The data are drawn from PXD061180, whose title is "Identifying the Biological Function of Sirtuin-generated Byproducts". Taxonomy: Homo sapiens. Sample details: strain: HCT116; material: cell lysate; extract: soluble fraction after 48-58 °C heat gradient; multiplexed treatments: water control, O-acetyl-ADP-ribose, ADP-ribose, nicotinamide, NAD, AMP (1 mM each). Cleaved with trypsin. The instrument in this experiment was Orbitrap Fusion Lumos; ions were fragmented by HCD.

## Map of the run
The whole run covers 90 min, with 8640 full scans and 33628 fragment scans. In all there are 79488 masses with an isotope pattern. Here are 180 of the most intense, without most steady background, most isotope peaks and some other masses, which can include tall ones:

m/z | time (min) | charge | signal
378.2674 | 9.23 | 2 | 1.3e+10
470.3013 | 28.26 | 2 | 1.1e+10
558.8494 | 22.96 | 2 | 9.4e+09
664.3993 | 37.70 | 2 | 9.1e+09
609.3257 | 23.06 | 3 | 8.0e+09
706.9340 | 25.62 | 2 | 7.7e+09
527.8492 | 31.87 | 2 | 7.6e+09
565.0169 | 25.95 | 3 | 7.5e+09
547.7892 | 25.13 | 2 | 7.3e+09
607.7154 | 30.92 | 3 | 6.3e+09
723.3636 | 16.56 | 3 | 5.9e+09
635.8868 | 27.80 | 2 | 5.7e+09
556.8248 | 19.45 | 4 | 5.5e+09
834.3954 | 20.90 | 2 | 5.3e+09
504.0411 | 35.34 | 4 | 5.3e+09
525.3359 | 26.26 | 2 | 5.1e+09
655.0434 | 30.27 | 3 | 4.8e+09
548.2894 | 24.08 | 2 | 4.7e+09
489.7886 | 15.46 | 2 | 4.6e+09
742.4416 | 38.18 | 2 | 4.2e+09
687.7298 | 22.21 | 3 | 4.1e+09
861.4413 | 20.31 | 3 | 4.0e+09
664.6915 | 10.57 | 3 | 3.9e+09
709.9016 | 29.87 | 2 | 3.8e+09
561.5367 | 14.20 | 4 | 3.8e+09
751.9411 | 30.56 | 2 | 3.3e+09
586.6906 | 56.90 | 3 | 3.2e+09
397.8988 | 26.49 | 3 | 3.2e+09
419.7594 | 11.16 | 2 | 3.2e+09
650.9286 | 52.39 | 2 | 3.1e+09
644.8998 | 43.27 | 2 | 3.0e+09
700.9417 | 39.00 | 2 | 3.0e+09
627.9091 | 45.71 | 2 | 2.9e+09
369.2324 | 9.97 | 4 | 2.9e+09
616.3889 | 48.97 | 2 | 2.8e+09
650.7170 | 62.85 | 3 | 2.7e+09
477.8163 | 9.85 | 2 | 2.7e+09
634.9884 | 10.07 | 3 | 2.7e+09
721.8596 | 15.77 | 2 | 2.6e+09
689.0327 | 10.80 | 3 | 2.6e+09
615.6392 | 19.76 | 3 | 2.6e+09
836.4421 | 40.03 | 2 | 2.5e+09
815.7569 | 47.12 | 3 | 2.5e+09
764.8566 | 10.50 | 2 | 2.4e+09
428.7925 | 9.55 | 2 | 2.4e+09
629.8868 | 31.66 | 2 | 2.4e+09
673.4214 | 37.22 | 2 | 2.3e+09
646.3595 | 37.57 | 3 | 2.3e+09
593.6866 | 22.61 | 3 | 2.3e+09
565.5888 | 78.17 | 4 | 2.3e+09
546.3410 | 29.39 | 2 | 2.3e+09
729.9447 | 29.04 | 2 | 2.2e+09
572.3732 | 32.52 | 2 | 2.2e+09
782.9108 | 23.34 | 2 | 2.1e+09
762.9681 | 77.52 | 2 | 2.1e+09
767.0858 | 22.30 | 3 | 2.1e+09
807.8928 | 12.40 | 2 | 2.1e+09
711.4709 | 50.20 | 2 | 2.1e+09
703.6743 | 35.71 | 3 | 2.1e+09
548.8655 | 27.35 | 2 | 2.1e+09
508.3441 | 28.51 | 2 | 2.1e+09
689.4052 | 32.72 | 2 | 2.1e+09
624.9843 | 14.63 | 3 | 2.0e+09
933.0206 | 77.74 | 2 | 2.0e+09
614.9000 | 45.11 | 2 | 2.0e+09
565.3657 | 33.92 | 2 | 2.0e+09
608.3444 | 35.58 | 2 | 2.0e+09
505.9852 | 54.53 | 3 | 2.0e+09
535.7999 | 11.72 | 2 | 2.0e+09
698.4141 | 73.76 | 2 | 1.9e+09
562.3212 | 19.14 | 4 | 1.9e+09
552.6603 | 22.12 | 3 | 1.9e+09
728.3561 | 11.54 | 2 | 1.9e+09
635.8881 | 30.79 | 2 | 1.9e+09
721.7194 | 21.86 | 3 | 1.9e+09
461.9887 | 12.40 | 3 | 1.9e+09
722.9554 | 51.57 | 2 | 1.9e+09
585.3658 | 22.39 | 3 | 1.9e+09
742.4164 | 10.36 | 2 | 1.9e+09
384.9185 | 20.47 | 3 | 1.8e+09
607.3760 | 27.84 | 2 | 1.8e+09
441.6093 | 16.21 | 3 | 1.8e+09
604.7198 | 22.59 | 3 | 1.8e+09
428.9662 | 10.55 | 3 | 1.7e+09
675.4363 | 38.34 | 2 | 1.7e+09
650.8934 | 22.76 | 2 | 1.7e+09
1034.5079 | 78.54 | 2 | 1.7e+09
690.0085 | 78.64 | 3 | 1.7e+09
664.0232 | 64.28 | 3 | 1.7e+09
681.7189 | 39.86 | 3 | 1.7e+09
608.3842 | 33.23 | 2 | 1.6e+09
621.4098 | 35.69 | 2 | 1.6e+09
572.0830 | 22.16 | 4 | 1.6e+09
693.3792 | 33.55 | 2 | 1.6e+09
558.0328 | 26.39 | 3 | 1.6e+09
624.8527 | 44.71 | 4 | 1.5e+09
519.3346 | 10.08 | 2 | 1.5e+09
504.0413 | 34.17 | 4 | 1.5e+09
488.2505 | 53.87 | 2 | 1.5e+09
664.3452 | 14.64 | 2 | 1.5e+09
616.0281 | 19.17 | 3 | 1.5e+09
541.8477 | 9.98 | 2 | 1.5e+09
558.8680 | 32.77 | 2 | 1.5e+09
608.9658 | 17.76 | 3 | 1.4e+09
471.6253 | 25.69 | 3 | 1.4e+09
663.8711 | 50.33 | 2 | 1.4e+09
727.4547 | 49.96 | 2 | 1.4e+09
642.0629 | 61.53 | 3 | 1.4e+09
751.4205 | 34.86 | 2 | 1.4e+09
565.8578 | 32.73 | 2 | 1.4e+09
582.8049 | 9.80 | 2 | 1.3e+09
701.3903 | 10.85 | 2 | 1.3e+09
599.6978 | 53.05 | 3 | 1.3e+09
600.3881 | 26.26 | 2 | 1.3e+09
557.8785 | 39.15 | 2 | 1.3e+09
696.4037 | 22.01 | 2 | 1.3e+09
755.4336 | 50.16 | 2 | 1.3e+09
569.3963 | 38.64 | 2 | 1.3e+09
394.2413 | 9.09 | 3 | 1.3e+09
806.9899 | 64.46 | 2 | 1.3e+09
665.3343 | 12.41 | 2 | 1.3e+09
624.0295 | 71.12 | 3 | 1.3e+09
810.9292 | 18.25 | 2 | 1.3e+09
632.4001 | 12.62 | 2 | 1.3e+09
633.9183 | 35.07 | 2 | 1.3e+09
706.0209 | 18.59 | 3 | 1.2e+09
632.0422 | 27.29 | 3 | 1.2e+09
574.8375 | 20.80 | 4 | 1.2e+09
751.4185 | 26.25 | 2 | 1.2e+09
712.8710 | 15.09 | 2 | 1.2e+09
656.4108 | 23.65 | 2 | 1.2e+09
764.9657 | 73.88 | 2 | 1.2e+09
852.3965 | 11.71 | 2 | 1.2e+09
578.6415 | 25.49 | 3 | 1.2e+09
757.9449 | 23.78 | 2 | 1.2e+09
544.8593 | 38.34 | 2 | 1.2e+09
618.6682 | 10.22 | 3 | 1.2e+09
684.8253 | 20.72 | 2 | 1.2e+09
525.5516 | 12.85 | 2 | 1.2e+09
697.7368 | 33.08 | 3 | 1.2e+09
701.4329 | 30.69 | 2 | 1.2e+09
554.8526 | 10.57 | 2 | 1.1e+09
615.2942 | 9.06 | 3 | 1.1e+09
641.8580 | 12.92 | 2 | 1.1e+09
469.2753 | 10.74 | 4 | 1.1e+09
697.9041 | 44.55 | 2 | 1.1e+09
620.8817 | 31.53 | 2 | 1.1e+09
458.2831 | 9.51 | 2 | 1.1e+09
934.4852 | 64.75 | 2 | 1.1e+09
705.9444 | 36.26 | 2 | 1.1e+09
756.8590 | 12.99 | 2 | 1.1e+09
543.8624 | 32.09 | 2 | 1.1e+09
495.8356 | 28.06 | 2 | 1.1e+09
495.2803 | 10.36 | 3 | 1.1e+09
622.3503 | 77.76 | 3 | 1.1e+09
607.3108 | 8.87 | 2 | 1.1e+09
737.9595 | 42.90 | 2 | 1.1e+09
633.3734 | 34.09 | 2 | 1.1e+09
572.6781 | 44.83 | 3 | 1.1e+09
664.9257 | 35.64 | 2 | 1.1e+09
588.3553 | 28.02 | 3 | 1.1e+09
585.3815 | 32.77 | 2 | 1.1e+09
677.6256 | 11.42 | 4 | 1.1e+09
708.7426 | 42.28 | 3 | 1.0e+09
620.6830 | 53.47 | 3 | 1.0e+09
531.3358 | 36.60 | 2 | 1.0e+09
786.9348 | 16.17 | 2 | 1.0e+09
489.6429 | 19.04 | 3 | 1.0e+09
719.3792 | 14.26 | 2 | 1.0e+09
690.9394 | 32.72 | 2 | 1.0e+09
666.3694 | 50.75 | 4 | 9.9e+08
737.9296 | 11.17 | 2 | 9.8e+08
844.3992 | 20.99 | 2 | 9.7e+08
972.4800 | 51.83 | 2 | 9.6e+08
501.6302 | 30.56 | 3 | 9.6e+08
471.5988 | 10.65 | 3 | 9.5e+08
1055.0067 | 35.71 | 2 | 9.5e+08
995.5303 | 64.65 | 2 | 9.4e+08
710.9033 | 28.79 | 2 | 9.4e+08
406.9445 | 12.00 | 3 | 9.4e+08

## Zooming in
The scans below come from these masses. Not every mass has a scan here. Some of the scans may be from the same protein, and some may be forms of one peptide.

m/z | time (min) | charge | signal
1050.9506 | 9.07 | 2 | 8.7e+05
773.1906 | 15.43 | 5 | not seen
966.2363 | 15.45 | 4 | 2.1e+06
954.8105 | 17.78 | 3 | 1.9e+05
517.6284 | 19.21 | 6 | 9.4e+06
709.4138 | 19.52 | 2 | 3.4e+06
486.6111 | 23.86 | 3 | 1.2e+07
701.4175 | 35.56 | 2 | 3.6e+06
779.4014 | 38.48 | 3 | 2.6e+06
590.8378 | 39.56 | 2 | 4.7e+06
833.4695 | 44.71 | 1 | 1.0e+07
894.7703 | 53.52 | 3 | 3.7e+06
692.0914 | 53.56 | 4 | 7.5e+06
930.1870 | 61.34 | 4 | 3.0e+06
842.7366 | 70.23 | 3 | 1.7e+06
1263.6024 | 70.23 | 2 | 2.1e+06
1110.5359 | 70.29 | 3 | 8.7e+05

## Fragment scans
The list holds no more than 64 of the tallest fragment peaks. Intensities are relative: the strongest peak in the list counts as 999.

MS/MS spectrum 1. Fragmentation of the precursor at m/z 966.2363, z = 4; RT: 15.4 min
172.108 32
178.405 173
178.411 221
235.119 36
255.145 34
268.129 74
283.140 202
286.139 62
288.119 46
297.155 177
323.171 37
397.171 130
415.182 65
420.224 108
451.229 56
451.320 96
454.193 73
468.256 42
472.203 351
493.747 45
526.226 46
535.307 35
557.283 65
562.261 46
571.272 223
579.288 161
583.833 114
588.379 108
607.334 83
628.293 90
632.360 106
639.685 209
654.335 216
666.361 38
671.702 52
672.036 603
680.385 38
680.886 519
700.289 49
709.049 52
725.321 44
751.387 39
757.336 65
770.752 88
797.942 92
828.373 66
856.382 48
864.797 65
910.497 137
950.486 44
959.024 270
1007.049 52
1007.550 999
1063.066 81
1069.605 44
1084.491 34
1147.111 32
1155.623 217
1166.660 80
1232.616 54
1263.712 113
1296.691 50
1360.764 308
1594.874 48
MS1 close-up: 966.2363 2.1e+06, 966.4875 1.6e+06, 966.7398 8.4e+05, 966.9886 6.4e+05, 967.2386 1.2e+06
Likeliest peptide: (ac)-AATEGVGEAAQGGEPGQPAQPPPQPHPPPPQQQHK(tmtpro) (0.99)
Source protein: Protein farnesyltransferase/geranylgeranyltransferase type-1 subunit alpha (FNTA, P49354)
Ion assignments: 451.320 [y1+]; 588.379 [y2+]; 1069.605 [y6+]; 535.307 [y6++]; 1166.660 [y7+]; 583.833 [y7++]; 1263.712 [y8+]; 632.360 [y8++]; 1360.764 [y9+]; 680.886 [y9++]; 1594.874 [y11+]; 797.942 [y11++]; 910.497 [y13++]; 607.334 [y13+++]; 959.024 [y14++]; 639.685 [y14+++]; 1007.550 [y15++]; 672.036 [y15+++]; 1155.623 [y18++]; 770.752 [y18+++]; 1296.691 [y21++]; 864.797 [y21+++]; 286.139 [b3+]; 415.182 [b4+]; 472.203 [b5+]; 571.272 [b6+]; 628.293 [b7+]; 757.336 [b8+]; 828.373 [b9+]; 1084.491 [b12+]; 1063.066 [y16-NH3++]; 1147.111 [y18-NH3++]; 268.129 [b3-H2O+]; 397.171 [b4-H2O+]; 454.193 [b5-H2O+]; 235.119 [internal PH]; 283.140 [internal PGQ]; 288.119 [internal TEG]; 297.155 [internal QPA]; 323.171 [internal QPP]; 420.224 [internal QPPP]; 451.229 [internal PPQQ]; 557.283 [internal PPQPH]; 579.288 [internal PPQQQ]; 654.335 [internal PPPQPH]

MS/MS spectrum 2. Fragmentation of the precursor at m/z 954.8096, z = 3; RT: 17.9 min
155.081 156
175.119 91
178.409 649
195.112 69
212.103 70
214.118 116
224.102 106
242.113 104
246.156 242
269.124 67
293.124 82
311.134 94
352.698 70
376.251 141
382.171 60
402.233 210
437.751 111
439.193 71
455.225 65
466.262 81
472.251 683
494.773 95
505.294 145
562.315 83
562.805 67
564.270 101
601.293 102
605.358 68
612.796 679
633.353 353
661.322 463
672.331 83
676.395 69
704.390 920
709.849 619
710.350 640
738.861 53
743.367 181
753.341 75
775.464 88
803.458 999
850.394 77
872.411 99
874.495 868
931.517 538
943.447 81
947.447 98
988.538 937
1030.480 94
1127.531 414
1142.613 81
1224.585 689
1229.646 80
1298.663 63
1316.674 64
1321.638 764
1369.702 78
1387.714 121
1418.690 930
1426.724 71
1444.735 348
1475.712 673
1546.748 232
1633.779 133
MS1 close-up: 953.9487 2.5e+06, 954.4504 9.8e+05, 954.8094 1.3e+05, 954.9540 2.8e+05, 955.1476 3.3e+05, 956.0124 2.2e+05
Likeliest peptide: (tmtpro)-AEGAAVAGGPGSSAGPPPPSAEAAEPEAR (0.99)
Source protein: Period circadian protein homolog 1 (PER1, O15534)
Ion assignments: 175.119 [y1+]; 246.156 [y2+]; 472.251 [y4+]; 601.293 [y5+]; 672.331 [y6+]; 743.367 [y7+]; 872.411 [y8+]; 943.447 [y9+]; 1030.480 [y10+]; 1127.531 [y11+]; 564.270 [y11++]; 1224.585 [y12+]; 612.796 [y12++]; 1321.638 [y13+]; 661.322 [y13++]; 1418.690 [y14+]; 709.849 [y14++]; 1475.712 [y15+]; 1546.748 [y16+]; 1633.779 [y17+]; 376.251 [b1+]; 505.294 [b2+]; 562.315 [b3+]; 633.353 [b4+]; 704.390 [b5+]; 803.458 [b6+]; 874.495 [b7+]; 931.517 [b8+]; 988.538 [b9+]; 1142.613 [b11+]; 1229.646 [b12+]; 1316.674 [b13+]; 1387.714 [b14+]; 1444.735 [b15+]; 455.225 [y4-NH3+]; 1298.663 [b13-H2O+]; 1369.702 [b14-H2O+]; 1426.724 [b15-H2O+]; 605.358 [a4+]; 676.395 [a5+]; 775.464 [a6+]; 155.081 [internal GP]; 195.112 [internal PP]; 212.103 [internal GGP]; 224.102 [internal PGS-H2O]; 242.113 [internal PGS]; 269.124 [internal GGPG]; 710.350 [y14++ isotope]

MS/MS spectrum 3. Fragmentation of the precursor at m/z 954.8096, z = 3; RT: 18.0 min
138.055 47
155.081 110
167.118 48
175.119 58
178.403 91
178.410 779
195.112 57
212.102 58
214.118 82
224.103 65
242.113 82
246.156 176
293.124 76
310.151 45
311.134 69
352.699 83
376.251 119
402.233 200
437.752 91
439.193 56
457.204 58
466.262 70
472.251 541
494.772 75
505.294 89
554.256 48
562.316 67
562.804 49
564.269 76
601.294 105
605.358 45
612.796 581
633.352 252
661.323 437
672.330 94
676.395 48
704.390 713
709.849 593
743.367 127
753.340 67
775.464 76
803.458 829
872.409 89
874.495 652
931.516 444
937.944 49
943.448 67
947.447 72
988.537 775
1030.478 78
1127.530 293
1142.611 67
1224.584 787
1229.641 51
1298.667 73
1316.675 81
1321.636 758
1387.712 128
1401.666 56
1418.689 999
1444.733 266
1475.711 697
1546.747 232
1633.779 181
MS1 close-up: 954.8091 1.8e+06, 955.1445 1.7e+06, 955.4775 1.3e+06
Same precursor as scan 2 and at about the same time. The peaks in common include scan 2's y12++, y13+, y13++, y14+, y14++, y15+, y16+ and y17+.
Likeliest peptide: (tmtpro)-AEGAAVAGGPGSSAGPPPPSAEAAEPEAR (0.99)
Source protein: Period circadian protein homolog 1 (PER1, O15534)
Ion assignments: 175.119 [y1+]; 246.156 [y2+]; 472.251 [y4+]; 601.294 [y5+]; 672.330 [y6+]; 743.367 [y7+]; 872.409 [y8+]; 943.448 [y9+]; 1030.478 [y10+]; 1127.530 [y11+]; 564.269 [y11++]; 1224.584 [y12+]; 612.796 [y12++]; 1321.636 [y13+]; 661.323 [y13++]; 1418.689 [y14+]; 709.849 [y14++]; 1475.711 [y15+]; 1546.747 [y16+]; 1633.779 [y17+]; 937.944 [y20++]; 376.251 [b1+]; 505.294 [b2+]; 562.316 [b3+]; 633.352 [b4+]; 704.390 [b5+]; 803.458 [b6+]; 874.495 [b7+]; 931.516 [b8+]; 988.537 [b9+]; 1142.611 [b11+]; 1229.641 [b12+]; 1316.675 [b13+]; 1387.712 [b14+]; 1444.733 [b15+]; 1401.666 [y14-NH3+]; 1298.667 [b13-H2O+]; 605.358 [a4+]; 676.395 [a5+]; 775.464 [a6+]; 155.081 [internal GP]; 167.118 [internal PP-CO]; 195.112 [internal PP]; 212.102 [internal GGP]; 224.103 [internal PGS-H2O]; 242.113 [internal PGS]; 457.204 [internal PGSSAG]

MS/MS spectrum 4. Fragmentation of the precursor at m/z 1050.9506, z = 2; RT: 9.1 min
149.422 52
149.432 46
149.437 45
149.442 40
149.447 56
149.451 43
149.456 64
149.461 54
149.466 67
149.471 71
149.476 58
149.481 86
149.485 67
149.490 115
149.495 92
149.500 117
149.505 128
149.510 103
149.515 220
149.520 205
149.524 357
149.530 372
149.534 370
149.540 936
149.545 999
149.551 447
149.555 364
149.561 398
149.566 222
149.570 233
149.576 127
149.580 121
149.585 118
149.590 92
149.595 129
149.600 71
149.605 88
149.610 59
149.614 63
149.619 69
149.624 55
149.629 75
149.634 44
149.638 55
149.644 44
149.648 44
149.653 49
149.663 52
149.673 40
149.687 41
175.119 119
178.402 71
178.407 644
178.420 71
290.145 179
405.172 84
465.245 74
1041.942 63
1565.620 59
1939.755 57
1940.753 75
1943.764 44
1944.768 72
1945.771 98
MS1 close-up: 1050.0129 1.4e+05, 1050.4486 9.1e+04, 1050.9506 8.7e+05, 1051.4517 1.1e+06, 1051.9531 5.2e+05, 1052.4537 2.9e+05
Likeliest peptide: (tmtpro)-C(cam)ASSSSYTTSSASDDDR (0.90)
Source protein: Period circadian protein homolog 1 (PER1, O15534)
Ion assignments: 175.119 [y1+]; 290.145 [y2+]; 405.172 [y3+]; 1565.620 [y15+]; 465.245 [b1+]; 1041.942 [parent-H2O++]

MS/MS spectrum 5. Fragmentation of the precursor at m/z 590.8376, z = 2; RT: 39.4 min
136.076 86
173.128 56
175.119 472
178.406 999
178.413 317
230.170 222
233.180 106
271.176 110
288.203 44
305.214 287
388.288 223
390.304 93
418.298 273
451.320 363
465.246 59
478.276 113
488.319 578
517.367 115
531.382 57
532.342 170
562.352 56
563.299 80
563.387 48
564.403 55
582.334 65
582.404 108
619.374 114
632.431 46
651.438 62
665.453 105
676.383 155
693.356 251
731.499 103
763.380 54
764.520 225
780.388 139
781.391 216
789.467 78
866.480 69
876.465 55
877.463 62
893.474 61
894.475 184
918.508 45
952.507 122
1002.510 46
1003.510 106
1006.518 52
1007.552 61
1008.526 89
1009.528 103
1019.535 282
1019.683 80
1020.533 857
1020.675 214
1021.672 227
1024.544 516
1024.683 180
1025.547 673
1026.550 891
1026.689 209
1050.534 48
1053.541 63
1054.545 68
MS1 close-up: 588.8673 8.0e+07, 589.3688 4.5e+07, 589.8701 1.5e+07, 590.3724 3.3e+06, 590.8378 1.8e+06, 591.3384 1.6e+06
Likeliest peptide: (tmtpro)-C(cam)LDSILR (0.60)
Source protein: Period circadian protein homolog 1 (PER1, O15534), if the peptide is right
Ion assignments: 175.119 [y1+]; 288.203 [y2+]; 488.319 [y4+]; 465.246 [b1+]; 693.356 [b3+]; 780.388 [b4+]; 893.474 [b5+]; 271.176 [y2-NH3+]; 305.214 [whole tag]

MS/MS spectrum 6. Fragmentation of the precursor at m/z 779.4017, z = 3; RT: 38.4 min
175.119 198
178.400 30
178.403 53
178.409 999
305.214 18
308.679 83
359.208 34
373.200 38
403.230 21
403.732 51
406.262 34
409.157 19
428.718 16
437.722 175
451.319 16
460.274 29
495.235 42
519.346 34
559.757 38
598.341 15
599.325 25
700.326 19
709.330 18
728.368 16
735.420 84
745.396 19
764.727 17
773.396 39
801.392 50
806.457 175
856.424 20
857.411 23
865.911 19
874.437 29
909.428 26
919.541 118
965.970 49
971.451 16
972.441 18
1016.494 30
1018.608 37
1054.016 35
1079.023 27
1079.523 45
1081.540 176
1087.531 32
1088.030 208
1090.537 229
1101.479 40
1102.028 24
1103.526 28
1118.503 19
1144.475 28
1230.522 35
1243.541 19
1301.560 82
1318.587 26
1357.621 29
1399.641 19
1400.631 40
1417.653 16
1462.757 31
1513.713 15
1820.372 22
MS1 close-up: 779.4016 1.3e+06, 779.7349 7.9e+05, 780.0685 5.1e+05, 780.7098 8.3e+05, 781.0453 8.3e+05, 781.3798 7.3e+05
Likeliest peptide: (tmtpro)-TISEAIVAEEDEEGRLDR (0.99)
Source protein: Zinc finger protein 830 (ZNF830, Q96NB3)
Ion assignments: 175.119 [y1+]; 403.230 [y3+]; 308.679 [y5++]; 745.396 [y6+]; 373.200 [y6++]; 874.437 [y7+]; 437.722 [y7++]; 495.235 [y8++]; 1118.503 [y9+]; 559.757 [y9++]; 1318.587 [y11+]; 1417.653 [y12+]; 709.330 [y12++]; 801.392 [y14++]; 865.911 [y15++]; 909.428 [y16++]; 965.970 [y17++]; 406.262 [b1+]; 519.346 [b2+]; 735.420 [b4+]; 806.457 [b5+]; 919.541 [b6+]; 1018.608 [b7+]; 1462.757 [b11+]; 1081.540 [b17++]; 598.341 [y5-H2O+]; 599.325 [y5-NH3+]; 728.368 [y6-NH3+]; 856.424 [y7-H2O+]; 857.411 [y7-NH3+]; 428.718 [y7-H2O++]; 971.451 [y8-H2O+]; 972.441 [y8-NH3+]; 1101.479 [y9-NH3+]; 1230.522 [y10-NH3+]; 1301.560 [y11-NH3+]; 1399.641 [y12-H2O+]; 1400.631 [y12-NH3+]; 700.326 [y12-H2O++]; 1513.713 [y13-NH3+]; 773.396 [parent-H2O+++]; 305.214 [whole tag]

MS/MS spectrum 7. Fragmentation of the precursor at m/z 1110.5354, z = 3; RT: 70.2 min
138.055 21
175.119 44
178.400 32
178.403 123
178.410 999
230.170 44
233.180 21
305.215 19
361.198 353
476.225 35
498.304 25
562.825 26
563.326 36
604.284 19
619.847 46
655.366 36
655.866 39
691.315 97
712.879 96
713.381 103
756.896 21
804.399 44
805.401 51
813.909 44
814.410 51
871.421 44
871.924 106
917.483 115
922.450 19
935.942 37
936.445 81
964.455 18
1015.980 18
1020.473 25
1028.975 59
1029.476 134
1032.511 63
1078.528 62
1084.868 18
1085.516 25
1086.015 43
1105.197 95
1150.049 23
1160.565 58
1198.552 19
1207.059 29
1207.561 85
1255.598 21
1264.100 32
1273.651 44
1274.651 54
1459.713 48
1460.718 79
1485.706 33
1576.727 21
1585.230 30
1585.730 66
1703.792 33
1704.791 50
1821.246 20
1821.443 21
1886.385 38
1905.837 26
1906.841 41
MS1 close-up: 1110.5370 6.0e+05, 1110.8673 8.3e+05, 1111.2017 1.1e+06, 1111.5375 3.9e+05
Likeliest peptide: (tmtpro)-K(tmtpro)EEENADSDDEGELQDLLSQDWR (0.99)
Source protein: Zinc finger protein 830 (ZNF830, Q96NB3)
Ion assignments: 175.119 [y1+]; 361.198 [y2+]; 476.225 [y3+]; 604.284 [y4+]; 691.315 [y5+]; 804.399 [y6+]; 917.483 [y7+]; 1032.511 [y8+]; 1160.565 [y9+]; 1273.651 [y10+]; 1459.713 [y12+]; 1703.792 [y14+]; 1905.837 [y16+]; 498.304 [b3++]; 562.825 [b4++]; 619.847 [b5++]; 655.366 [b6++]; 712.879 [b7++]; 813.909 [b9++]; 871.421 [b10++]; 935.942 [b11++]; 964.455 [b12++]; 1028.975 [b13++]; 1085.516 [b14++]; 1207.059 [b16++]; 805.401 [b9-NH3++]; 1198.552 [b16-NH3++]; 305.215 [whole tag]; 563.326 [b4++ isotope]; 655.866 [b6++ isotope]; 713.381 [b7++ isotope]; 814.410 [b9++ isotope]; 936.445 [b11++ isotope]; 1029.476 [b13++ isotope]; 1086.015 [b14++ isotope]; 1274.651 [y10+ isotope]; 1460.718 [y12+ isotope]; 1704.791 [y14+ isotope]; 1906.841 [y16+ isotope]

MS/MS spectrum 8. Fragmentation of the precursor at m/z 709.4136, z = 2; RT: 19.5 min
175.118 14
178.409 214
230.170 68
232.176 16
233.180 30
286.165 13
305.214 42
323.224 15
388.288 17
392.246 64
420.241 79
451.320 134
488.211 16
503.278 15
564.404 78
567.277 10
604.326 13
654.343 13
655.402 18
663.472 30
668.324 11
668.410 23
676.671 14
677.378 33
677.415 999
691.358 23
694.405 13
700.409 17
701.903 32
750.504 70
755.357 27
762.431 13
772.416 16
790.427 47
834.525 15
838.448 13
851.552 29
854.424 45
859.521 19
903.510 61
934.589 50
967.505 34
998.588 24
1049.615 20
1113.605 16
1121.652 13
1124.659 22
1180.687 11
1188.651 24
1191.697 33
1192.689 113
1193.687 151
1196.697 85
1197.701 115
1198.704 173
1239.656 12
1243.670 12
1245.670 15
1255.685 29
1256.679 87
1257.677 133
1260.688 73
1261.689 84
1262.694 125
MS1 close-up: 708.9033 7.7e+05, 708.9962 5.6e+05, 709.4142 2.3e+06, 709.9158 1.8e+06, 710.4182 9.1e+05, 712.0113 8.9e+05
Likeliest peptide: (tmtpro)-DM(ox)TSVLK(tmtpro) (0.99)
Source protein: Period circadian protein homolog 1 (PER1, O15534)
Ion assignments: 451.320 [y1+]; 564.404 [y2+]; 663.472 [y3+]; 750.504 [y4+]; 851.552 [y5+]; 998.588 [y6+]; 420.241 [b1+]; 567.277 [b2+]; 668.324 [b3+]; 755.357 [b4+]; 854.424 [b5+]; 967.505 [b6+]; 834.525 [y5-NH3+]; 934.589 [y6-CH4SO+]; 503.278 [b2-CH4SO+]; 604.326 [b3-CH4SO+]; 691.358 [b4-CH4SO+]; 790.427 [b5-CH4SO+]; 903.510 [b6-CH4SO+]; 392.246 [a1+]; 677.415 [parent-CH4SO++]; 700.409 [parent-H2O++]; 305.214 [whole tag]

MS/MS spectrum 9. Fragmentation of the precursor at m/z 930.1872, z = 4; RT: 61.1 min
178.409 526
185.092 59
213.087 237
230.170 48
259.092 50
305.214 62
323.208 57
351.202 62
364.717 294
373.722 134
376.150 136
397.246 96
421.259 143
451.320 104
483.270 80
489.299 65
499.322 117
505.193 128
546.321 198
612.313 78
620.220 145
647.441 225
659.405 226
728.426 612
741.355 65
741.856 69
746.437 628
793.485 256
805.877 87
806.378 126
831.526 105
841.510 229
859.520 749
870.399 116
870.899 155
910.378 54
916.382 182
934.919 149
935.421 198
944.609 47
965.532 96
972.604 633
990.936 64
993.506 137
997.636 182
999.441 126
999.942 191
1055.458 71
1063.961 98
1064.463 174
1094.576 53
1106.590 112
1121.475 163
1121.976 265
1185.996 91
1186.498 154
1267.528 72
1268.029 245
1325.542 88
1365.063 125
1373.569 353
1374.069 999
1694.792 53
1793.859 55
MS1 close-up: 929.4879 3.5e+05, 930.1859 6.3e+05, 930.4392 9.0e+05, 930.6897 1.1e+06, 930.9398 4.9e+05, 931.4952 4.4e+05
Likeliest peptide: (tmtpro)-PSGLSLLPDYEDEEEEEEEEEGDGERK(tmtpro) (0.99)
Source protein: Zinc finger protein 830 (ZNF830, Q96NB3)
Ion assignments: 451.320 [y1+]; 793.485 [y4+]; 397.246 [y4++]; 965.532 [y6+]; 483.270 [y6++]; 1094.576 [y7+]; 612.313 [y8++]; 741.355 [y10++]; 805.877 [y11++]; 870.399 [y12++]; 934.919 [y13++]; 999.441 [y14++]; 1063.961 [y15++]; 1121.475 [y16++]; 1185.996 [y17++]; 1267.528 [y18++]; 1373.569 [y20++]; 489.299 [b2+]; 546.321 [b3+]; 659.405 [b4+]; 746.437 [b5+]; 859.520 [b6+]; 972.604 [b7+]; 990.936 [y14-NH3++]; 1055.458 [y15-NH3++]; 1365.063 [y20-NH3++]; 728.426 [b5-H2O+]; 841.510 [b6-H2O+]; 831.526 [a6+]; 944.609 [a7+]; 185.092 [internal PD-CO]; 213.087 [internal PD]; 259.092 [internal EE]; 376.150 [internal PDY]; 505.193 [internal PDYE]; 620.220 [internal PDYED]; 305.214 [whole tag]; 741.856 [y10++ isotope]; 806.378 [y11++ isotope]; 870.899 [y12++ isotope]; 935.421 [y13++ isotope]; 999.942 [y14++ isotope]; 1064.463 [y15++ isotope]; 1121.976 [y16++ isotope]; 1186.498 [y17++ isotope]; 1374.069 [y20++ isotope]

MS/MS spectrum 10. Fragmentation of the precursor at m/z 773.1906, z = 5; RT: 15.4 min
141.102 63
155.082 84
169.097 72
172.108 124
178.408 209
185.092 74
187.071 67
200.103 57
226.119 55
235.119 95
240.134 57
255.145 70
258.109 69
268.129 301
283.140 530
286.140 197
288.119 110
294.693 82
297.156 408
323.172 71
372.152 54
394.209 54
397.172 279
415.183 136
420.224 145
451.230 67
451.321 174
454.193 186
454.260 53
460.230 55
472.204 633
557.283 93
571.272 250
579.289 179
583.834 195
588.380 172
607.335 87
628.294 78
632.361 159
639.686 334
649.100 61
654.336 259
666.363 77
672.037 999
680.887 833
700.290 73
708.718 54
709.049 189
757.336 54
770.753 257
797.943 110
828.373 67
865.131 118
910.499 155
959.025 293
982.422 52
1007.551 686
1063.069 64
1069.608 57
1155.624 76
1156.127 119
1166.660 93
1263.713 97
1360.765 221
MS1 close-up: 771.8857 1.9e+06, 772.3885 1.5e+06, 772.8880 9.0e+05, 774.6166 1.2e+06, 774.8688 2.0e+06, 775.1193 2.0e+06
Same neutral mass as scan 1, in a different charge state and at about the same time. The peaks in common include scan 1's y13++, y13+++, y14++, y14+++, y15++, y15+++, y18++ and y18+++.
Likeliest peptide: (ac)-AATEGVGEAAQGGEPGQPAQPPPQPHPPPPQQQHK(tmtpro) (0.99)
Source protein: Protein farnesyltransferase/geranylgeranyltransferase type-1 subunit alpha (FNTA, P49354)
Ion assignments: 451.321 [y1+]; 588.380 [y2+]; 294.693 [y2++]; 1069.608 [y6+]; 1166.660 [y7+]; 583.834 [y7++]; 1263.713 [y8+]; 632.361 [y8++]; 1360.765 [y9+]; 680.887 [y9++]; 454.260 [y9+++]; 797.943 [y11++]; 910.499 [y13++]; 607.335 [y13+++]; 959.025 [y14++]; 639.686 [y14+++]; 1007.551 [y15++]; 672.037 [y15+++]; 1155.624 [y18++]; 770.753 [y18+++]; 185.092 [b2+]; 286.140 [b3+]; 415.183 [b4+]; 472.204 [b5+]; 571.272 [b6+]; 628.294 [b7+]; 757.336 [b8+]; 828.373 [b9+]; 1063.069 [y16-NH3++]; 268.129 [b3-H2O+]; 397.172 [b4-H2O+]; 454.193 [b5-H2O+]; 141.102 [internal PA-CO]; 155.082 [internal PG]; 169.097 [internal PA]; 172.108 [internal AQ-CO]; 187.071 [internal EG]; 200.103 [internal AQ]; 226.119 [internal QP]; 235.119 [internal PH]; 258.109 [internal GEA]; 283.140 [internal PGQ]; 288.119 [internal TEG]; 297.156 [internal QPA]; 323.172 [internal QPP]; 372.152 [internal QGGE]; 394.209 [internal PAQP]; 420.224 [internal QPPP]; 451.230 [internal PPQQ]; 460.230 [internal PQPH]; 557.283 [internal PPQPH]; 579.289 [internal PPQQQ]; 654.336 [internal PPPQPH]; 1156.127 [y18++ isotope]

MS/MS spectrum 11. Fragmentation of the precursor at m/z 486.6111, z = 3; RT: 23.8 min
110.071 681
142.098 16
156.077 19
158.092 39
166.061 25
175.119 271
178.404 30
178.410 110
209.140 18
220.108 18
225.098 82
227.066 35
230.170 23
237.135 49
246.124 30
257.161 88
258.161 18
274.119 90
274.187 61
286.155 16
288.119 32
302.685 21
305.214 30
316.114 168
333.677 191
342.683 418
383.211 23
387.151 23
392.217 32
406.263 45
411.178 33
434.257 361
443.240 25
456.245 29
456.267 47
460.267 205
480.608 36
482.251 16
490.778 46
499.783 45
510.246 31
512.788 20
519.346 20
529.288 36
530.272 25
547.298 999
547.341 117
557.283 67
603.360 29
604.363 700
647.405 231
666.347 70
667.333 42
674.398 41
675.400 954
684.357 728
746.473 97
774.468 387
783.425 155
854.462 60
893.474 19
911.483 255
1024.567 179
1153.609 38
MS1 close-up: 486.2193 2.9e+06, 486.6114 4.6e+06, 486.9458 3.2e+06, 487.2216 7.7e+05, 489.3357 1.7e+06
Likeliest peptide: (tmtpro)-ELGAVHSWVR (0.99)
Source protein: Period circadian protein homolog 1 (PER1, O15534)
Ion assignments: 175.119 [y1+]; 274.187 [y2+]; 460.267 [y3+]; 547.298 [y4+]; 684.357 [y5+]; 342.683 [y5++]; 783.425 [y6+]; 392.217 [y6++]; 854.462 [y7+]; 911.483 [y8+]; 456.245 [y8++]; 1024.567 [y9+]; 512.788 [y9++]; 434.257 [b1+]; 547.341 [b2+]; 604.363 [b3+]; 675.400 [b4+]; 774.468 [b5+]; 456.267 [b6++]; 499.783 [b7++]; 158.092 [y1-NH3+]; 257.161 [y2-NH3+]; 443.240 [y3-NH3+]; 529.288 [y4-H2O+]; 530.272 [y4-NH3+]; 666.347 [y5-H2O+]; 667.333 [y5-NH3+]; 333.677 [y5-H2O++]; 383.211 [y6-H2O++]; 893.474 [y8-H2O+]; 490.778 [b7-H2O++]; 406.263 [a1+]; 519.346 [a2+]; 647.405 [a4+]; 746.473 [a5+]; 480.608 [parent-H2O+++]; 209.140 [internal VH-CO]; 225.098 [internal HS]; 237.135 [internal VH]; 246.124 [internal SW-CO]; 258.161 [internal WV-CO]; 274.119 [internal SW]; 286.155 [internal WV]; 411.178 [internal HSW]; 510.246 [internal VHSW]; 110.071 [imm. H]; 305.214 [whole tag]

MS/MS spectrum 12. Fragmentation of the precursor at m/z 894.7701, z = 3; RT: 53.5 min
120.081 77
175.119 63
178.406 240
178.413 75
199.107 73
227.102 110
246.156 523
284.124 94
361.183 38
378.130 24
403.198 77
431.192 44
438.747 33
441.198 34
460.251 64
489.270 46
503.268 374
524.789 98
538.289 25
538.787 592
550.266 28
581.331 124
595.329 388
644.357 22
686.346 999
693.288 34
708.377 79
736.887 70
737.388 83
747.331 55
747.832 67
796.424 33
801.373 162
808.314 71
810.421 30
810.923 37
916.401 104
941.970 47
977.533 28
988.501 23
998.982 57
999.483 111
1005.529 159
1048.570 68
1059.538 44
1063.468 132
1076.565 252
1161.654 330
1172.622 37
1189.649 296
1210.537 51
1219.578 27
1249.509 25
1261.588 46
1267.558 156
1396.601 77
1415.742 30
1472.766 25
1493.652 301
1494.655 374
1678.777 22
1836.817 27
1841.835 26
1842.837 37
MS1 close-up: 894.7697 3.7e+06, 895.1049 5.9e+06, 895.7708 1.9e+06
Likeliest peptide: (tmtpro)-RENTAEALPEGFFDDPEVDAR (0.99)
Source protein: Zinc finger protein 830 (ZNF830, Q96NB3)
Ion assignments: 175.119 [y1+]; 246.156 [y2+]; 361.183 [y3+]; 460.251 [y4+]; 686.346 [y6+]; 801.373 [y7+]; 916.401 [y8+]; 1063.468 [y9+]; 1210.537 [y10+]; 1267.558 [y11+]; 1396.601 [y12+]; 1493.652 [y13+]; 747.331 [y13++]; 438.747 [b5++]; 1005.529 [b6+]; 503.268 [b6++]; 1076.565 [b7+]; 538.787 [b7++]; 1189.649 [b8+]; 595.329 [b8++]; 1415.742 [b10+]; 708.377 [b10++]; 1472.766 [b11+]; 736.887 [b11++]; 810.421 [b12++]; 998.982 [b15++]; 988.501 [b6-NH3+]; 1059.538 [b7-NH3+]; 1172.622 [b8-NH3+]; 977.533 [a6+]; 1048.570 [a7+]; 1161.654 [a8+]; 199.107 [internal PE-CO]; 227.102 [internal PE]; 284.124 [internal PEG]; 378.130 [internal FDD]; 431.192 [internal PEGF]; 441.198 [internal DPEV]; 693.288 [internal PEGFFD]; 120.081 [imm. F]; 737.388 [b11++ isotope]; 747.832 [y13++ isotope]; 810.923 [b12++ isotope]; 999.483 [b15++ isotope]; 1494.655 [y13+ isotope]

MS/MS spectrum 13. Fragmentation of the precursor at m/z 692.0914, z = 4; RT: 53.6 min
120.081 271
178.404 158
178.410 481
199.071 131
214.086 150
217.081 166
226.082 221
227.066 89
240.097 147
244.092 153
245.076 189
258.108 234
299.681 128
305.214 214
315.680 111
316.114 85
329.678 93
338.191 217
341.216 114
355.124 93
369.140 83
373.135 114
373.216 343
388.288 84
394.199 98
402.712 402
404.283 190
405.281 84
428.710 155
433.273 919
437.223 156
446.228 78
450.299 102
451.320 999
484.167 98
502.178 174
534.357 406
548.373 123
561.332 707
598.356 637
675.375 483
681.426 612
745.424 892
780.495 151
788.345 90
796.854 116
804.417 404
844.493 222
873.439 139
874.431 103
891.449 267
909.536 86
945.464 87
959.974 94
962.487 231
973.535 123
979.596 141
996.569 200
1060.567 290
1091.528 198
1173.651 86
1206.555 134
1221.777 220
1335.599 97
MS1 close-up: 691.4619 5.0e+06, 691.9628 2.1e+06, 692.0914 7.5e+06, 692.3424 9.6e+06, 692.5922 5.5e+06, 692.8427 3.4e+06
Likeliest peptide: (tmtpro)-QQNESAEDEQELSEVFM(ox)K(tmtpro) (0.99)
Source protein: DNA-directed RNA polymerase II subunit RPB4 (POLR2D, O15514)
Ion assignments: 451.320 [y1+]; 598.356 [y2+]; 299.681 [y2++]; 745.424 [y3+]; 373.216 [y3++]; 844.493 [y4+]; 973.535 [y5+]; 1060.567 [y6+]; 1173.651 [y7+]; 433.273 [b1+]; 561.332 [b2+]; 675.375 [b3+]; 804.417 [b4+]; 891.449 [b5+]; 962.487 [b6+]; 1091.528 [b7+]; 1206.555 [b8+]; 1335.599 [b9+]; 534.357 [y2-CH4SO+]; 681.426 [y3-CH4SO+]; 341.216 [y3-CH4SO++]; 780.495 [y4-CH4SO+]; 909.536 [y5-CH4SO+]; 996.569 [y6-CH4SO+]; 873.439 [b5-H2O+]; 874.431 [b5-NH3+]; 945.464 [b6-NH3+]; 405.281 [a1+]; 199.071 [internal ES-H2O]; 217.081 [internal ES]; 226.082 [internal NE-H2O]; 227.066 [internal ED-H2O]; 240.097 [internal EQ-H2O]; 244.092 [internal NE]; 245.076 [internal ED]; 258.108 [internal EQ]; 316.114 [internal AED]; 355.124 [internal DEQ-H2O]; 373.135 [internal DEQ]; 502.178 [internal EDEQ]; 120.081 [imm. F]; 305.214 [whole tag]

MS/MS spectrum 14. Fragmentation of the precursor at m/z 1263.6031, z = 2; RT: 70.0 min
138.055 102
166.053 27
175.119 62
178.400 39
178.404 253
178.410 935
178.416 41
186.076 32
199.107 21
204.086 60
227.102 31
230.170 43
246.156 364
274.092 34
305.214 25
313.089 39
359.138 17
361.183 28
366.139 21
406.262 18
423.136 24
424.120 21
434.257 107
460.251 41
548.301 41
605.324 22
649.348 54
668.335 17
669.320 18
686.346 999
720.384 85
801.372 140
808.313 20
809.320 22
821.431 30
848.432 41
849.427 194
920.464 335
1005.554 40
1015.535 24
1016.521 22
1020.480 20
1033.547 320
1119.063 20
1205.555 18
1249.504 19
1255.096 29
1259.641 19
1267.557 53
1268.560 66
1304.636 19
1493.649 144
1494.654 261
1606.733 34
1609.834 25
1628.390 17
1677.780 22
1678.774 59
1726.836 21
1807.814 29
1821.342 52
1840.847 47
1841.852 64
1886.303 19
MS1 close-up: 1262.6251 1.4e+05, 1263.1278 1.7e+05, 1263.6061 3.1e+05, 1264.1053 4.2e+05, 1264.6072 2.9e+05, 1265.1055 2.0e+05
Against scan 12, this peptide measures about 156.10 Da lighter. Shared peaks include that scan's y1+, y2+, y3+, y4+, y6+, y7+, y11+ and y13+. Shifted by that mass: scan 12's b6+ to 849.427 (b5+ here), b7+ to 920.464 (b6+ here), b8+ to 1033.547 (b7+ here), b10+ to 1259.641 (b9+ here).
Likeliest peptide: (tmtpro)-ENTAEALPEGFFDDPEVDAR (0.99)
Source protein: Zinc finger protein 830 (ZNF830, Q96NB3)
Ion assignments: 175.119 [y1+]; 246.156 [y2+]; 361.183 [y3+]; 460.251 [y4+]; 686.346 [y6+]; 801.372 [y7+]; 1267.557 [y11+]; 1493.649 [y13+]; 1606.733 [y14+]; 1677.780 [y15+]; 434.257 [b1+]; 548.301 [b2+]; 649.348 [b3+]; 720.384 [b4+]; 849.427 [b5+]; 920.464 [b6+]; 1033.547 [b7+]; 1259.641 [b9+]; 1840.847 [b14+]; 668.335 [y6-H2O+]; 669.320 [y6-NH3+]; 1015.535 [b7-H2O+]; 1016.521 [b7-NH3+]; 406.262 [a1+]; 821.431 [a5+]; 1005.554 [a7+]; 1255.096 [parent-NH3++]; 199.107 [internal PE-CO]; 227.102 [internal PE]; 305.214 [whole tag]; 1268.560 [y11+ isotope]; 1841.852 [b14+ isotope]

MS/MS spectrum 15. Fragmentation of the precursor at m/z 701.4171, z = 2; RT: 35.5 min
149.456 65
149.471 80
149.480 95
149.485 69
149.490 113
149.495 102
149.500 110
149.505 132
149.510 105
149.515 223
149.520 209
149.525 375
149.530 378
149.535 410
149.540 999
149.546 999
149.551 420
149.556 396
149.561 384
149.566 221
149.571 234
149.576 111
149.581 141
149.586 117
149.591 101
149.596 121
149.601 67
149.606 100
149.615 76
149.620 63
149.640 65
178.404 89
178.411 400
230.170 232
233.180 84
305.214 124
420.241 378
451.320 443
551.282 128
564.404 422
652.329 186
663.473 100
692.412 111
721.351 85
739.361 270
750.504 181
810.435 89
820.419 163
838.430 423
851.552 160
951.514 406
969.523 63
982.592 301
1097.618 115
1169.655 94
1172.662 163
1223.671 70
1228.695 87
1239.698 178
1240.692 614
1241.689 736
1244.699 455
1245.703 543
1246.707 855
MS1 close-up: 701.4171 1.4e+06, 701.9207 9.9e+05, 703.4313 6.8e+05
Compared with scan 8, this peptide measures about 15.99 Da lighter. Shared peaks include that scan's b1+, y1+, y2+, y3+, y4+ and y5+. Moved by the same mass: scan 8's b2+ to 551.282, b3+ to 652.329, b4+ to 739.361, b5+ to 838.430, b6+ to 951.514.
Likeliest peptide: (tmtpro)-DMTSVLK(tmtpro) (0.99)
Source protein: Period circadian protein homolog 1 (PER1, O15534)
Ion assignments: 451.320 [y1+]; 564.404 [y2+]; 663.473 [y3+]; 750.504 [y4+]; 851.552 [y5+]; 982.592 [y6+]; 420.241 [b1+]; 551.282 [b2+]; 652.329 [b3+]; 739.361 [b4+]; 838.430 [b5+]; 951.514 [b6+]; 721.351 [b4-H2O+]; 820.419 [b5-H2O+]; 810.435 [a5+]; 692.412 [parent-H2O++]; 305.214 [whole tag]

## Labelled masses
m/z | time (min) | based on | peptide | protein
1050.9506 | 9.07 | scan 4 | (tmtpro)-C(cam)ASSSSYTTSSASDDDR | PER1
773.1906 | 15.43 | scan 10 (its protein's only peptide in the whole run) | (ac)-AATEGVGEAAQGGEPGQPAQPPPQPHPPPPQQQHK(tmtpro) | FNTA (rests on one peptide)
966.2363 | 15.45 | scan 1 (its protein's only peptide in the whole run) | (ac)-AATEGVGEAAQGGEPGQPAQPPPQPHPPPPQQQHK(tmtpro) | FNTA (rests on one peptide)
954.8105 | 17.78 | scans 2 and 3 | (tmtpro)-AEGAAVAGGPGSSAGPPPPSAEAAEPEAR | PER1
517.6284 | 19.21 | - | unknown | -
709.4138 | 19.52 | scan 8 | (tmtpro)-DM(ox)TSVLK(tmtpro) | PER1
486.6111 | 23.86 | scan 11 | (tmtpro)-ELGAVHSWVR | PER1
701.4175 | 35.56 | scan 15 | (tmtpro)-DMTSVLK(tmtpro) | PER1
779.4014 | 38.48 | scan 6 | (tmtpro)-TISEAIVAEEDEEGRLDR | ZNF830
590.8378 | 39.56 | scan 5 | (tmtpro)-C(cam)LDSILR (uncertain) | PER1, if the peptide is right
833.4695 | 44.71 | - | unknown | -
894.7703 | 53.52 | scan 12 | (tmtpro)-RENTAEALPEGFFDDPEVDAR | ZNF830
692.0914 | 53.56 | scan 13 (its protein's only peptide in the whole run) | (tmtpro)-QQNESAEDEQELSEVFM(ox)K(tmtpro) | POLR2D (rests on one peptide)
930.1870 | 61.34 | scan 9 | (tmtpro)-PSGLSLLPDYEDEEEEEEEEEGDGERK(tmtpro) | ZNF830
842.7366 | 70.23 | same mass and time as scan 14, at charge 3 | (tmtpro)-ENTAEALPEGFFDDPEVDAR | ZNF830
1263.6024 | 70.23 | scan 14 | (tmtpro)-ENTAEALPEGFFDDPEVDAR | ZNF830
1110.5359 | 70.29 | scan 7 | (tmtpro)-K(tmtpro)EEENADSDDEGELQDLLSQDWR | ZNF830

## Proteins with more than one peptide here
- Scans 2, 3, 4, 8, 11 and 15: 4 peptides of Period circadian protein homolog 1 (PER1, O15534). These scans cover residues 651-667, 995-1023, 1151-1157 and 1180-1189 of its 1290 residues. Scan 5 may belong here too.
- Scans 6, 7, 9, 12 and 14: 5 peptides of Zinc finger protein 830 (ZNF830, Q96NB3). These scans cover residues 150-176, 239-259, 286-303 and 344-366 of its 372 residues.